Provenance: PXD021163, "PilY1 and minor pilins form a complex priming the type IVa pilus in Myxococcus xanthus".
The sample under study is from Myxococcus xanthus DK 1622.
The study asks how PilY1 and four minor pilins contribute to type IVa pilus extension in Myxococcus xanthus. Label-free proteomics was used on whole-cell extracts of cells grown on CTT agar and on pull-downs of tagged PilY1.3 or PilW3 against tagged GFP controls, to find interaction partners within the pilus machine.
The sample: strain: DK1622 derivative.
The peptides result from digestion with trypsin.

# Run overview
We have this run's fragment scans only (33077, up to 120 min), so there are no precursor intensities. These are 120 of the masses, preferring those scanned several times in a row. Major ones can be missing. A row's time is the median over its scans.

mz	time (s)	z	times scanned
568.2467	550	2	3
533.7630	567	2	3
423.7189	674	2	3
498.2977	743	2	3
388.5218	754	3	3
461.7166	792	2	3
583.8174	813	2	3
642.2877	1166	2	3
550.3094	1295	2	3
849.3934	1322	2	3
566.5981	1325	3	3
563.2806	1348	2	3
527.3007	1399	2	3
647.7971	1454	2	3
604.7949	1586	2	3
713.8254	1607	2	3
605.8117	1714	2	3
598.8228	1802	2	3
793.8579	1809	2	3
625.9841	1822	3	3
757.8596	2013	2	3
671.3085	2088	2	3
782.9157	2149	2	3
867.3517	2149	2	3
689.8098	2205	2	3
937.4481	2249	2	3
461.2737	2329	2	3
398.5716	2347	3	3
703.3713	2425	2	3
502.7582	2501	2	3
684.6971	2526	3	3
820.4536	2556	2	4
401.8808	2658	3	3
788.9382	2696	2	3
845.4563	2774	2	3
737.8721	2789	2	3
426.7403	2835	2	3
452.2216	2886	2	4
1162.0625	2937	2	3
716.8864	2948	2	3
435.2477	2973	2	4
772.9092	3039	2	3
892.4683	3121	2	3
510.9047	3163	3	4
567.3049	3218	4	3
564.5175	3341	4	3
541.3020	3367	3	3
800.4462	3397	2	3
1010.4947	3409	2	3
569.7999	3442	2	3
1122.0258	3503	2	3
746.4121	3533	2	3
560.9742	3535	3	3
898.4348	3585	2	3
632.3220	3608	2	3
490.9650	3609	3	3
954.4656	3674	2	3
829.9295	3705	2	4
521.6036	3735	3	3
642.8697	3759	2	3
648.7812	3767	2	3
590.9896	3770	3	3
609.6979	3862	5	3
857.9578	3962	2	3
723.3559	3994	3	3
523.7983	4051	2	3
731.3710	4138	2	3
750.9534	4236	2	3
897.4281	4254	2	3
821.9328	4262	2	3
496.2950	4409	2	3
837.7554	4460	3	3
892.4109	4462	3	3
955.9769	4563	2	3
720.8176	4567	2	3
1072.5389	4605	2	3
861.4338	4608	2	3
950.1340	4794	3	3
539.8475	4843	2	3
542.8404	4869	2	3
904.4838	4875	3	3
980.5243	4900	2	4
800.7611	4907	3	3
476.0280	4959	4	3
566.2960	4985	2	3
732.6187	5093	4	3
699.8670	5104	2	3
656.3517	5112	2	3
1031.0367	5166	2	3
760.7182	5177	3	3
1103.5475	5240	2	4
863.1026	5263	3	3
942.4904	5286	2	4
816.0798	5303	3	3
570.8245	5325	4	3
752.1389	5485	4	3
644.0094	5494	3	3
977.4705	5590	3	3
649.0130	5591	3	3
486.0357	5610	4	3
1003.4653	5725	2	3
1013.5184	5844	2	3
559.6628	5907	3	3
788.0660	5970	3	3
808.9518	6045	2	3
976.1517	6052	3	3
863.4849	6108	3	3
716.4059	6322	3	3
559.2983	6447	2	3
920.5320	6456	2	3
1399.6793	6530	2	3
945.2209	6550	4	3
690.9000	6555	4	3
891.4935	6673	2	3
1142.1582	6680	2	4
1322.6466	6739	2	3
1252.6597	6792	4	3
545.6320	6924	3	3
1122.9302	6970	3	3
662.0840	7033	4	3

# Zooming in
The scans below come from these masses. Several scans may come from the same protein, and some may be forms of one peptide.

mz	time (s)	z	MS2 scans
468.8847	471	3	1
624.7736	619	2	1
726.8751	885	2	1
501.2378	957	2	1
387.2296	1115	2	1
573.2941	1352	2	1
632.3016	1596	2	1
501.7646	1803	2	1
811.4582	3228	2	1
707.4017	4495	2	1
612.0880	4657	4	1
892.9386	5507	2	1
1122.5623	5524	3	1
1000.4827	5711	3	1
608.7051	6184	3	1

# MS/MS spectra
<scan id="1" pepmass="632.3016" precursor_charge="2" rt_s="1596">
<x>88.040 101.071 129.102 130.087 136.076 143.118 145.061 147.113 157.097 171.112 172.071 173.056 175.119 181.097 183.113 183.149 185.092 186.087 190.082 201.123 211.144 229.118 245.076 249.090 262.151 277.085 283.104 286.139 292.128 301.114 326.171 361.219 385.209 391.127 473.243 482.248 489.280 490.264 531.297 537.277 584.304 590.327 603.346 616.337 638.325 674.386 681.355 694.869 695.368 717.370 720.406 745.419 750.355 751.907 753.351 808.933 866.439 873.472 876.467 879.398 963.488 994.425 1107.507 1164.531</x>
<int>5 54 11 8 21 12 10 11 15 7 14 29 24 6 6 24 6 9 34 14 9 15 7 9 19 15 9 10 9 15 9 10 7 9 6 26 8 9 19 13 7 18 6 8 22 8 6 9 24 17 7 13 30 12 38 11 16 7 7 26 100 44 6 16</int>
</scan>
Peak identities: 175.119 -> y1 +R, 262.151 -> y2 +S, 361.219 -> y3 +V, 489.280 -> y4 +Q, 590.327 -> y5 +T, 750.355 -> y6 +C[Carbamidomethyl], 879.398 -> y7 +E, 994.425 -> y8 +D, 1107.507 -> y9 +L, 1164.531 -> y10 +G, 157.097 -> b2 +VG, 385.209 -> b4 +LD, 129.102 -> a2, 286.139 -> int. GLD, 391.127 -> int. EC[Carbamidomethyl]T, 88.040 -> D immonium, 101.071 -> Q immonium
Top hit: VGLDEC[Carbamidomethyl]TQVSR 99%

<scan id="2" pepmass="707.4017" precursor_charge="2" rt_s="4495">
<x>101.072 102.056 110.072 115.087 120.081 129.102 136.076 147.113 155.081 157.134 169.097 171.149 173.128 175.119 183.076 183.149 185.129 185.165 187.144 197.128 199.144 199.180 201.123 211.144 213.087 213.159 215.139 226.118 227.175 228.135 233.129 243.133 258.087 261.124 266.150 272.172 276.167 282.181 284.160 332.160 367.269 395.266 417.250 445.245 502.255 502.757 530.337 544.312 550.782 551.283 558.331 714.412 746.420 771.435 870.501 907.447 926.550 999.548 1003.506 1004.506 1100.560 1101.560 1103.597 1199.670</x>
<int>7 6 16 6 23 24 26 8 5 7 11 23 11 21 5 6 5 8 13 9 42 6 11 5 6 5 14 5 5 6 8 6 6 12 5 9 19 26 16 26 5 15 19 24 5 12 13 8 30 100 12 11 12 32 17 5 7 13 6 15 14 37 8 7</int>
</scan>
Peak identities: 175.119 -> y1 +R, 276.167 -> y2 +T, 714.412 -> y6, 771.435 -> y7 +G, 870.501 -> y8 +V, 999.548 -> y9 +E, 1199.670 -> y11 +SL, 215.139 -> b2 +LT, 197.128 -> b2-H2O, 284.160 -> b3-H2O, 187.144 -> a2, 102.056 -> E immonium
Top hit: LTSLEVGPLLDTR 99%

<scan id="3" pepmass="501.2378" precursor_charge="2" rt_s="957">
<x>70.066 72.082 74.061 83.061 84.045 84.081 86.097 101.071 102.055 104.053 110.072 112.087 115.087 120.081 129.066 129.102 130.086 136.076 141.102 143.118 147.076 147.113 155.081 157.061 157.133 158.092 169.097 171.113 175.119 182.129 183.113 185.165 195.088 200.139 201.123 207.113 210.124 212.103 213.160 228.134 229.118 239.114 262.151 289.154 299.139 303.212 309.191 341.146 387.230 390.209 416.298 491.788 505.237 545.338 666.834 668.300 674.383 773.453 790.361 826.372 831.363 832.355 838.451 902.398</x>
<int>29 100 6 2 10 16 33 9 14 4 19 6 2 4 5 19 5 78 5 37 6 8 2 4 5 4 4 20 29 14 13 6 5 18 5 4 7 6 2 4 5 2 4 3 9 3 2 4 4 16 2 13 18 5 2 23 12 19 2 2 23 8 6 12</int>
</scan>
Peak identities: 175.119 -> y1 +R, 262.151 -> y2 +S, 390.209 -> y3 +Q, 505.237 -> y4 +D, 668.300 -> y5 +Y, 831.363 -> y6 +Y, 902.398 -> y7 +A, 171.113 -> b2 +VA, 158.092 -> y1-NH3, 143.118 -> a2, 72.082 -> V immonium, 84.045 -> Q-NH3 immonium, 101.071 -> Q immonium, 112.087 -> R-NH3 immonium, 136.076 -> Y immonium
Top hit: VAYYDQSR 99%

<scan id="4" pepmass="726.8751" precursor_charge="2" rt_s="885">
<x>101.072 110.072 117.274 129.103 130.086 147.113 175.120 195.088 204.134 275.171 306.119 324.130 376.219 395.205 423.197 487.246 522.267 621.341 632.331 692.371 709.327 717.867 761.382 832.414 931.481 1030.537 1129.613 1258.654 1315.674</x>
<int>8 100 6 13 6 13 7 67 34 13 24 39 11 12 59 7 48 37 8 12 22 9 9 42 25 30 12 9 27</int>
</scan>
Peak identities: 147.113 -> y1 +K, 204.134 -> y2 +G, 275.171 -> y3 +A, 376.219 -> y4 +T, 632.331 -> y6 +QQ, 761.382 -> y7 +E, 832.414 -> y8 +A, 931.481 -> y9 +V, 1030.537 -> y10 +V, 1129.613 -> y11 +V, 1258.654 -> y12 +E, 1315.674 -> y13 +G, 195.088 -> b2 +HG, 324.130 -> b3 +E, 423.197 -> b4 +V, 522.267 -> b5 +V, 621.341 -> b6 +V, 692.371 -> b7 +A, 129.103 -> y1-H2O, 130.086 -> y1-NH3, 487.246 -> y5-NH3, 306.119 -> b3-H2O, 395.205 -> a4, 717.867 -> parent-H2O^2, 101.072 -> Q immonium, 110.072 -> H immonium
Top hit: HGEVVVAEQQTAGK 99%

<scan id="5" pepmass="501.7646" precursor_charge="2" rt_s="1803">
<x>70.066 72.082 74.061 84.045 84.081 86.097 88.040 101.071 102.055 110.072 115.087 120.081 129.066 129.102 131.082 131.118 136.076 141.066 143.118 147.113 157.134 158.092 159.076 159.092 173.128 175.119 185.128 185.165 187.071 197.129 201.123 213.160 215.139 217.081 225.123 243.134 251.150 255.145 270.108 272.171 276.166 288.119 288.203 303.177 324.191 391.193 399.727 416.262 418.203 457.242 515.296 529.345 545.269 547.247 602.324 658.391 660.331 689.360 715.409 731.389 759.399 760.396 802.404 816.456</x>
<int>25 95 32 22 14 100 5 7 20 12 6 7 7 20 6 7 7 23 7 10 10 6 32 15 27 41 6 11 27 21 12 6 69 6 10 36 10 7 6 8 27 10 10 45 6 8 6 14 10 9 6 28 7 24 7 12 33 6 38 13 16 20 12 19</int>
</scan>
Peak identities: 175.119 -> y1 +R, 288.203 -> y2 +L, 416.262 -> y3 +Q, 529.345 -> y4 +L, 658.391 -> y5 +E, 715.409 -> y6 +G, 816.456 -> y7 +T, 187.071 -> b2 +AD, 288.119 -> b3 +T, 158.092 -> y1-NH3, 399.727 -> y7-H2O^2, 457.242 -> y8-H2O^2, 270.108 -> b3-H2O, 159.076 -> a2, 74.061 -> T immonium, 84.045 -> E-H2O immonium, 86.097 -> L/I immonium, 88.040 -> D immonium, 101.071 -> Q immonium, 102.055 -> E immonium
Top hit: ADTGELQLR 99%

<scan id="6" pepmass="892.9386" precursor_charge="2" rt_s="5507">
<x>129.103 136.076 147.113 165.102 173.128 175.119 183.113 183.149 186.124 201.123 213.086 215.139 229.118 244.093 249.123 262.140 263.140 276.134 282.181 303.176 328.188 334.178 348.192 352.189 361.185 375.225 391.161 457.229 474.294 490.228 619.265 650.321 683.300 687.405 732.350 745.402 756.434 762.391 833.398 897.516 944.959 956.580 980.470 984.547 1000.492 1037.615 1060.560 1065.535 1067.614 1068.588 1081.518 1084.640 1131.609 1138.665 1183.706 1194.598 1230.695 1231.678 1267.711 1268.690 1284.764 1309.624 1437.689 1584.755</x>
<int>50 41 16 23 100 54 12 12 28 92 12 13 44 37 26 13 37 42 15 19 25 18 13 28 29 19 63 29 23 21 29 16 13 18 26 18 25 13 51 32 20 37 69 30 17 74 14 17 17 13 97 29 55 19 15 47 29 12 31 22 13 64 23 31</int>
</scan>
Peak identities: 175.119 -> y1 +R, 361.185 -> y3 +GE, 490.228 -> y4 +E, 619.265 -> y5 +E, 732.350 -> y6 +I, 833.398 -> y7 +T, 980.470 -> y8 +F, 1081.518 -> y9 +T, 1194.598 -> y10 +L, 1309.624 -> y11 +D, 1437.689 -> y12 +Q, 1584.755 -> y13 +F, 201.123 -> b2 +TV, 348.192 -> b3 +F, 183.113 -> b2-H2O, 173.128 -> a2, 391.161 -> int. FQD
Top hit: TVFQDLTFTIEEGER 99%

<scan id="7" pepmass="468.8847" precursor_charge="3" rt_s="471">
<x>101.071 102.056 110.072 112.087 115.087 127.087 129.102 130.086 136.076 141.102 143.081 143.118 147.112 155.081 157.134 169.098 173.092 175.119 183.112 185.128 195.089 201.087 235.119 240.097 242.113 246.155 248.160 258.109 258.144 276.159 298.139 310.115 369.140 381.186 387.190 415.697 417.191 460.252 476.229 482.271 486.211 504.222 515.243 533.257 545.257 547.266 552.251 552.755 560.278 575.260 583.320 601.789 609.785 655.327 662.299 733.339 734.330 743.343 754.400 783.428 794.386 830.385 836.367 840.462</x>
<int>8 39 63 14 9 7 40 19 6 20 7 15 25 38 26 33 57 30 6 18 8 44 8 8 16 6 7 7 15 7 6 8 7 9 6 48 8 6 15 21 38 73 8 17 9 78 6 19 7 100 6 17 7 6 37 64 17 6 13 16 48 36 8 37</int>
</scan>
Peak identities: 147.112 -> y1 +K, 276.159 -> y2 +E, 533.257 -> y4 +EQ, 662.299 -> y5 +E, 733.339 -> y6 +A, 830.385 -> y7 +P, 415.697 -> y7^2, 417.191 -> b3 +RME, 504.222 -> b4 +S, 575.260 -> b5 +A, 743.343 -> b7 +PA, 129.102 -> y1-H2O, 130.086 -> y1-NH3, 258.144 -> y2-H2O, 387.190 -> y3-NH3, 515.243 -> y4-H2O, 486.211 -> b4-H2O, 476.229 -> a4, 547.266 -> a5, 298.139 -> int. PAE, 101.071 -> Q immonium, 102.056 -> E immonium, 112.087 -> R-NH3 immonium
Top hit: RMESAPAEEQEK 99%

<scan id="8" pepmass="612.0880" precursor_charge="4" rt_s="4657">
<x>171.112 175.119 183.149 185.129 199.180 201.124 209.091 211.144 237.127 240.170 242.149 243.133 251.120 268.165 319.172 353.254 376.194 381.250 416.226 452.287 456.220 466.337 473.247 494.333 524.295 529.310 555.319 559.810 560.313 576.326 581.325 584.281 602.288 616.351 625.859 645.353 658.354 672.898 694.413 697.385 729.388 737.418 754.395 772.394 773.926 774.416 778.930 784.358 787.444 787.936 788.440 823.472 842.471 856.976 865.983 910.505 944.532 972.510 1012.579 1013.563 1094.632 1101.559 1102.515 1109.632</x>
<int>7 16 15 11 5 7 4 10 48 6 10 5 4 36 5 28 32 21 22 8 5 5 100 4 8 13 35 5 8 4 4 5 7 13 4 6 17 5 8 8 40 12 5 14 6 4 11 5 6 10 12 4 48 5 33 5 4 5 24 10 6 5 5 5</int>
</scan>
Peak identities: 175.119 -> y1 +R, 319.172 -> y3 +SG, 376.194 -> y4 +G, 473.247 -> y5 +P, 237.127 -> y5^2, 602.288 -> y6 +E, 772.394 -> y8 +GL, 972.510 -> y10 +TV, 1101.559 -> y11 +E, 185.129 -> b2 +IA, 242.149 -> b3 +G, 787.444 -> b7, 1094.632 -> b10 +PPL, 616.351 -> b11^2 +H, 672.898 -> b12^2 +L, 737.418 -> b13^2 +E, 787.936 -> b14^2 +T, 865.983 -> b16^2 +VG, 456.220 -> y5-NH3, 584.281 -> y6-H2O, 778.930 -> b14-H2O^2, 856.976 -> b16-H2O^2, 171.112 -> int. GL, 183.149 -> int. PL-CO, 201.124 -> int. TV, 211.144 -> int. PL, 243.133 -> int. LE, 788.440 -> b14^2 isotope
Top hit: IAGLFERPPLHLETVGLEPGSGR 99%

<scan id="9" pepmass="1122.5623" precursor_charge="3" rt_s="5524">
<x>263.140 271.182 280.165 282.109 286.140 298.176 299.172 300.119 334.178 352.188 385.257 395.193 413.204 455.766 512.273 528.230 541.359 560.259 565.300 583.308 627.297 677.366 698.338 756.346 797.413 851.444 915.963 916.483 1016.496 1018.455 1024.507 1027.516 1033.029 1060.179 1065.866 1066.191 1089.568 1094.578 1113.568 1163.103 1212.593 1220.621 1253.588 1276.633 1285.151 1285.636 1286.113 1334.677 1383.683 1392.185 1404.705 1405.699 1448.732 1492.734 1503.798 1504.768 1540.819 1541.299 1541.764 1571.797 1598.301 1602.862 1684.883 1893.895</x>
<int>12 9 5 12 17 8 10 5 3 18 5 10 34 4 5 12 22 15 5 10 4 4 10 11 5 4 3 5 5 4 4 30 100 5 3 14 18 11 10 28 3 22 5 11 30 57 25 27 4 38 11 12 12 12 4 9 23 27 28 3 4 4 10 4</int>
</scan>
Peak identities: 385.257 -> y3 +PLR, 541.359 -> y4 +R, 271.182 -> y4^2, 851.444 -> y15^2, 915.963 -> y16^2 +E, 1033.029 -> y18^2 +PH, 1089.568 -> y19^2 +I, 1163.103 -> y20^2 +F, 1220.621 -> y21^2 +D, 1285.151 -> y22^2 +E, 1334.677 -> y23^2 +V, 1392.185 -> y24^2 +D, 1448.732 -> y25^2 +L, 1027.516 -> y27^3 +PS, 1598.301 -> y28^2 +D, 1065.866 -> y28^3, 286.140 -> b3 +AVD, 583.308 -> b6 +PSL, 698.338 -> b7 +D, 797.413 -> b8 +V, 1684.883 -> y15-NH3, 1024.507 -> y18-NH3^2, 1276.633 -> y22-NH3^2, 1383.683 -> y24-NH3^2, 565.300 -> b6-H2O, 280.165 -> int. PSL-H2O, 282.109 -> int. DPS-H2O, 298.176 -> int. PSL, 300.119 -> int. DPS, 413.204 -> int. DPSL, 512.273 -> int. PSLDV
Top hit: AVDPSLDVEDFIPHEYNLEVSSPGVDRPLR 90%

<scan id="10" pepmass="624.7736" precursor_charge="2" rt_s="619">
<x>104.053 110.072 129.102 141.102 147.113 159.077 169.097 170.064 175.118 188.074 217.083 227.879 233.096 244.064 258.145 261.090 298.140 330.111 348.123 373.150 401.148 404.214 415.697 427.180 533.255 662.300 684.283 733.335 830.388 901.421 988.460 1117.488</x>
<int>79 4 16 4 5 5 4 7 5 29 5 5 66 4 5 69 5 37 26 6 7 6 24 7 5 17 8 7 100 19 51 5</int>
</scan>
Against scan 7, this peptide measures about 156.10 Da lighter. The peaks in common include scan 7's y1, y4, y5, y6, y7 and y7^2. Moved by the same mass: that scan's b3 to 261.090 (b2 here), b4 to 348.123 (b3 here).
Peak identities: 147.113 -> y1 +K, 404.214 -> y3 +QE, 533.255 -> y4 +E, 662.300 -> y5 +E, 733.335 -> y6 +A, 830.388 -> y7 +P, 415.697 -> y7^2, 901.421 -> y8 +A, 988.460 -> y9 +S, 1117.488 -> y10 +E, 261.090 -> b2 +ME, 348.123 -> b3 +S, 129.102 -> y1-H2O, 258.145 -> y2-H2O, 330.111 -> b3-H2O, 401.148 -> b4-H2O, 233.096 -> a2, 141.102 -> int. AP-CO, 159.077 -> int. SA, 169.097 -> int. AP, 217.083 -> int. ES, 298.140 -> int. PAE, 427.180 -> int. PAEE, 684.283 -> int. PAEEQE, 104.053 -> M immonium
Top hit: MESAPAEEQEK 99%

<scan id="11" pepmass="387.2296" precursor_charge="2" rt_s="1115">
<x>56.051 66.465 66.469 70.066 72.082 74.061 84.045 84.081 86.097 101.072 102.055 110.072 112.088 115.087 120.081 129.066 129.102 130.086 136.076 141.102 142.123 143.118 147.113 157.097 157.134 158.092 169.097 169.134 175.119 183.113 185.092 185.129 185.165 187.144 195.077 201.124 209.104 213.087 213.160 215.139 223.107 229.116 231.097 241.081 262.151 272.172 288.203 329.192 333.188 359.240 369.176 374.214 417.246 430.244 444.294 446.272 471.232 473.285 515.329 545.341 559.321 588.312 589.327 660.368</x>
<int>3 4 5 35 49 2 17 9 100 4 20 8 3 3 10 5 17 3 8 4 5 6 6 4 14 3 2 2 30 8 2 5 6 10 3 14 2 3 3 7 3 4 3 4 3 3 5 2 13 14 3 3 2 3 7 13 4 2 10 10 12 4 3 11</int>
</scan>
Peak identities: 175.119 -> y1 +R, 444.294 -> y4 +AVV, 559.321 -> y5 +D, 660.368 -> y6 +T, 215.139 -> b2 +LT, 158.092 -> y1-NH3, 187.144 -> a2, 72.082 -> V immonium, 74.061 -> T immonium, 86.097 -> L/I immonium, 112.088 -> R-NH3 immonium
Top hit: LTDAVVR 45%

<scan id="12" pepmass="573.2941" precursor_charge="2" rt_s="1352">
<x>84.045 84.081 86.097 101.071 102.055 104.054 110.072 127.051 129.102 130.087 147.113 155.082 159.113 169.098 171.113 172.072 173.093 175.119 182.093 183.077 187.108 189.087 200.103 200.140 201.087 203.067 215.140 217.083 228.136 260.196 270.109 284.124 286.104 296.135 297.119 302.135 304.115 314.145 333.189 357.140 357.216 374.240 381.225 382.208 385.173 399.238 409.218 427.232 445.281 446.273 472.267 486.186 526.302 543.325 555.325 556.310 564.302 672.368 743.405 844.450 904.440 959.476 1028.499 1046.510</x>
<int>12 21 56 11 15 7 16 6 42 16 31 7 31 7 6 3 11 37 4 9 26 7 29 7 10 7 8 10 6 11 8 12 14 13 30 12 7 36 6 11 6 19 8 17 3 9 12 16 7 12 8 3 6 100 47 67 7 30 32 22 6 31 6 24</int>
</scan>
Peak identities: 175.119 -> y1 +R, 446.273 -> y4 +SAL, 543.325 -> y5 +P, 672.368 -> y6 +E, 743.405 -> y7 +A, 844.450 -> y8 +T, 959.476 -> y9 +D, 1046.510 -> y10 +S, 187.108 -> b2 +VS, 302.135 -> b3 +D, 526.302 -> y5-NH3, 1028.499 -> y10-H2O, 169.098 -> b2-H2O, 284.124 -> b3-H2O, 385.173 -> b4-H2O, 159.113 -> a2, 286.104 -> int. SDT-H2O, 304.115 -> int. SDT, 84.045 -> E-H2O immonium, 86.097 -> L/I immonium, 102.055 -> E immonium
Top hit: VSDTAEPSALR 99%

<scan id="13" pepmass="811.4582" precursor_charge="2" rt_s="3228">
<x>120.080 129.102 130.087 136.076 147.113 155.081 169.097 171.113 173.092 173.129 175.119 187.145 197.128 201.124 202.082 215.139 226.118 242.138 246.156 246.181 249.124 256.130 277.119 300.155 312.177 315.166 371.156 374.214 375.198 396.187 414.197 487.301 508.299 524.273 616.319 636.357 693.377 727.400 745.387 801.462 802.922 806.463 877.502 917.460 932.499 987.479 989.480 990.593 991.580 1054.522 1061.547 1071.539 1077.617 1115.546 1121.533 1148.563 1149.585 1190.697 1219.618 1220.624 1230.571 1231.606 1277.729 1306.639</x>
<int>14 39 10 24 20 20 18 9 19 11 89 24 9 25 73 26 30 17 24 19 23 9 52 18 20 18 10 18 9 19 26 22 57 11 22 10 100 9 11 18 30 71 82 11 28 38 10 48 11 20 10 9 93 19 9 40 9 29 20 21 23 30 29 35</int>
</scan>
Peak identities: 175.119 -> y1 +R, 312.177 -> y2 +H, 508.299 -> y4 +PV, 636.357 -> y5 +Q, 693.377 -> y6 +G, 806.463 -> y7 +L, 877.502 -> y8 +A, 990.593 -> y9 +L, 1077.617 -> y10 +S, 1190.697 -> y11 +L, 1277.729 -> y12 +S, 173.092 -> b2 +AT, 155.081 -> b2-H2O, 226.118 -> b3-H2O, 414.197 -> b5-H2O, 727.400 -> b8-H2O, 171.113 -> int. LG, 173.129 -> int. SL-CO, 197.128 -> int. PV, 201.124 -> int. SL
Top hit: ATATSLSLALGQPVHR 99%

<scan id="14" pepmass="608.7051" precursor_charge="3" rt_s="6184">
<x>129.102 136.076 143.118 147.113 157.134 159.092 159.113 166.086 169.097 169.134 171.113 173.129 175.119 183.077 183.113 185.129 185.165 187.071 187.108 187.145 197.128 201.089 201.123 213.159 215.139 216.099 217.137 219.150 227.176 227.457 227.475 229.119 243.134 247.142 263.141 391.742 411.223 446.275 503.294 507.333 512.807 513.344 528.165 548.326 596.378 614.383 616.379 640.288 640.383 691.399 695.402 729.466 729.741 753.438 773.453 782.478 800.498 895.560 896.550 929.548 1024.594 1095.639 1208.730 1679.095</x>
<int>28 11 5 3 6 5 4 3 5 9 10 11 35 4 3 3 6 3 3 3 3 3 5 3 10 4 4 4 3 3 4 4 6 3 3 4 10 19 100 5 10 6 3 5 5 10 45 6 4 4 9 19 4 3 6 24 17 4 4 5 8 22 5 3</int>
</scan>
Peak identities: 175.119 -> y1 +R, 446.275 -> y4 +GTL, 503.294 -> y5 +G, 616.379 -> y6 +L, 729.466 -> y7 +L, 800.498 -> y8 +A, 929.548 -> y9 +E, 513.344 -> b5, 614.383 -> b6 +T, 782.478 -> b8 +PA, 391.742 -> b8^2, 895.560 -> b9 +L, 1024.594 -> b10 +E, 512.807 -> b10^2, 1095.639 -> b11 +A, 548.326 -> b11^2, 1208.730 -> b12 +L, 596.378 -> b6-H2O, 143.118 -> int. LG-CO, 157.134 -> int. AL-CO, 169.097 -> int. PA, 171.113 -> int. LG, 173.129 -> int. VT-CO, 183.077 -> int. EA-H2O, 183.113 -> int. VT-H2O, 185.129 -> int. AL, 187.145 -> int. LT-CO, 197.128 -> int. LT-H2O, 201.089 -> int. EA, 201.123 -> int. VT, 215.139 -> int. LT, 216.099 -> int. GGT, 227.176 -> int. LL, 243.134 -> int. LE, 411.223 -> int. PALE
Top hit: KVTALTPALEALLGGTLR 99%

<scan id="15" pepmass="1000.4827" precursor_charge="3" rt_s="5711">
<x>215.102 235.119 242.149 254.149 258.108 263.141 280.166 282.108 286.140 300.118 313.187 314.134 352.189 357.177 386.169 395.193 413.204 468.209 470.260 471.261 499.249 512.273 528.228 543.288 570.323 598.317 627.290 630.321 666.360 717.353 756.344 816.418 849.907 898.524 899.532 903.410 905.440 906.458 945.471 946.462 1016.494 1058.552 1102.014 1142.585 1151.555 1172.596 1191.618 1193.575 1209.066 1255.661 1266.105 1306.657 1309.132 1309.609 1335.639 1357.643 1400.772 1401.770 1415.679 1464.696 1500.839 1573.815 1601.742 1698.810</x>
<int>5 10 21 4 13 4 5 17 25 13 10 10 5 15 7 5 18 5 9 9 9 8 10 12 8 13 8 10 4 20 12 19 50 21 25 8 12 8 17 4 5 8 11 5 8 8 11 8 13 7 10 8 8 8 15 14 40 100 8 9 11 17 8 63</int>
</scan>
Compared with scan 9, the neutral mass is about 366.24 Da lighter. Recurring here: that scan's b3. Shifted by that mass, divided by the ion's charge: that scan's y18^2 to 849.907 (y15^2 here), y19^2 to 906.458 (y16^2 here), y22^2 to 1102.014 (y19^2 here), y23^2 to 1151.555 (y20^2 here), y24^2 to 1209.066 (y21^2 here).
Peak identities: 543.288 -> y5, 630.321 -> y6 +S, 717.353 -> y7 +S, 816.418 -> y8 +V, 945.471 -> y9 +E, 1058.552 -> y10 +L, 1172.596 -> y11 +N, 1335.639 -> y12 +Y, 1464.696 -> y13 +E, 1601.742 -> y14 +H, 1698.810 -> y15 +P, 849.907 -> y15^2, 906.458 -> y16^2 +I, 1102.014 -> y19^2 +EDF, 1151.555 -> y20^2 +V, 1209.066 -> y21^2 +D, 1309.132 -> y23^2 +SL, 1357.643 -> y24^2 +P, 905.440 -> y24^3, 286.140 -> b3 +AVD, 263.141 -> y5-H2O^2, 254.149 -> int. PGV, 282.108 -> int. DPS-H2O, 300.118 -> int. DPS, 357.177 -> int. NLE, 413.204 -> int. DPSL, 512.273 -> int. PSLDV
Top hit: AVDPSLDVEDFIPHEYNLEVSSPGVDR 99%

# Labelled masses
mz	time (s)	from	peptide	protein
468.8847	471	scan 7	RMESAPAEEQEK	ABC transporter, ATP-binding protein (Q1D9P6)
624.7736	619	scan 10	MESAPAEEQEK	ABC transporter, ATP-binding protein (Q1D9P6)
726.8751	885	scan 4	HGEVVVAEQQTAGK	birA
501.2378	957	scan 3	VAYYDQSR	ABC transporter, ATP-binding protein (Q1D9P6)
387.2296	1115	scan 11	LTDAVVR (only a guess)	3'(2'),5-bisphosphonucleoside 3'(2')-phosphohydrolase (Q1D9T4), if the peptide is right
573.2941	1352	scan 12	VSDTAEPSALR	3'(2'),5-bisphosphonucleoside 3'(2')-phosphohydrolase (Q1D9T4)
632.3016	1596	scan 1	VGLDEC[Carbamidomethyl]TQVSR	rimP
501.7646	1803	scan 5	ADTGELQLR	ABC transporter, ATP-binding protein (Q1D9P6)
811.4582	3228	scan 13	ATATSLSLALGQPVHR	birA
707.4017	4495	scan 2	LTSLEVGPLLDTR	birA
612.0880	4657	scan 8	IAGLFERPPLHLETVGLEPGSGR	DUF2169 domain-containing protein (Q1DAJ9)
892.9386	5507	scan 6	TVFQDLTFTIEEGER	ABC transporter, ATP-binding protein (Q1D9P6)
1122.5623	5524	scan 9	AVDPSLDVEDFIPHEYNLEVSSPGVDRPLR	rimP
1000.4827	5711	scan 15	AVDPSLDVEDFIPHEYNLEVSSPGVDR	rimP
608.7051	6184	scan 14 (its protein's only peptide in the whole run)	KVTALTPALEALLGGTLR	Sigma-54 dependent transcriptional regulator, Fis family (Q1DFW0) (rests on one peptide)

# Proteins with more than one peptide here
- Scans 1, 9 and 15: 3 peptides of Ribosome maturation factor RimP (rimP, Q1DAM9). These scans cover residues 54-94 of its 161 residues.
- Scans 2, 4 and 13: 3 peptides of Bifunctional ligase/repressor BirA (birA, Q1D4U6). These scans cover residues 73-85, 114-127 and 232-247 of its 334 residues.
- Scans 3, 5, 6, 7 and 10: 5 peptides of ABC transporter, ATP-binding protein (MXAN_2407, Q1D9P6). These scans cover residues 17-31, 55-63, 107-118 and 387-394 of its 642 residues.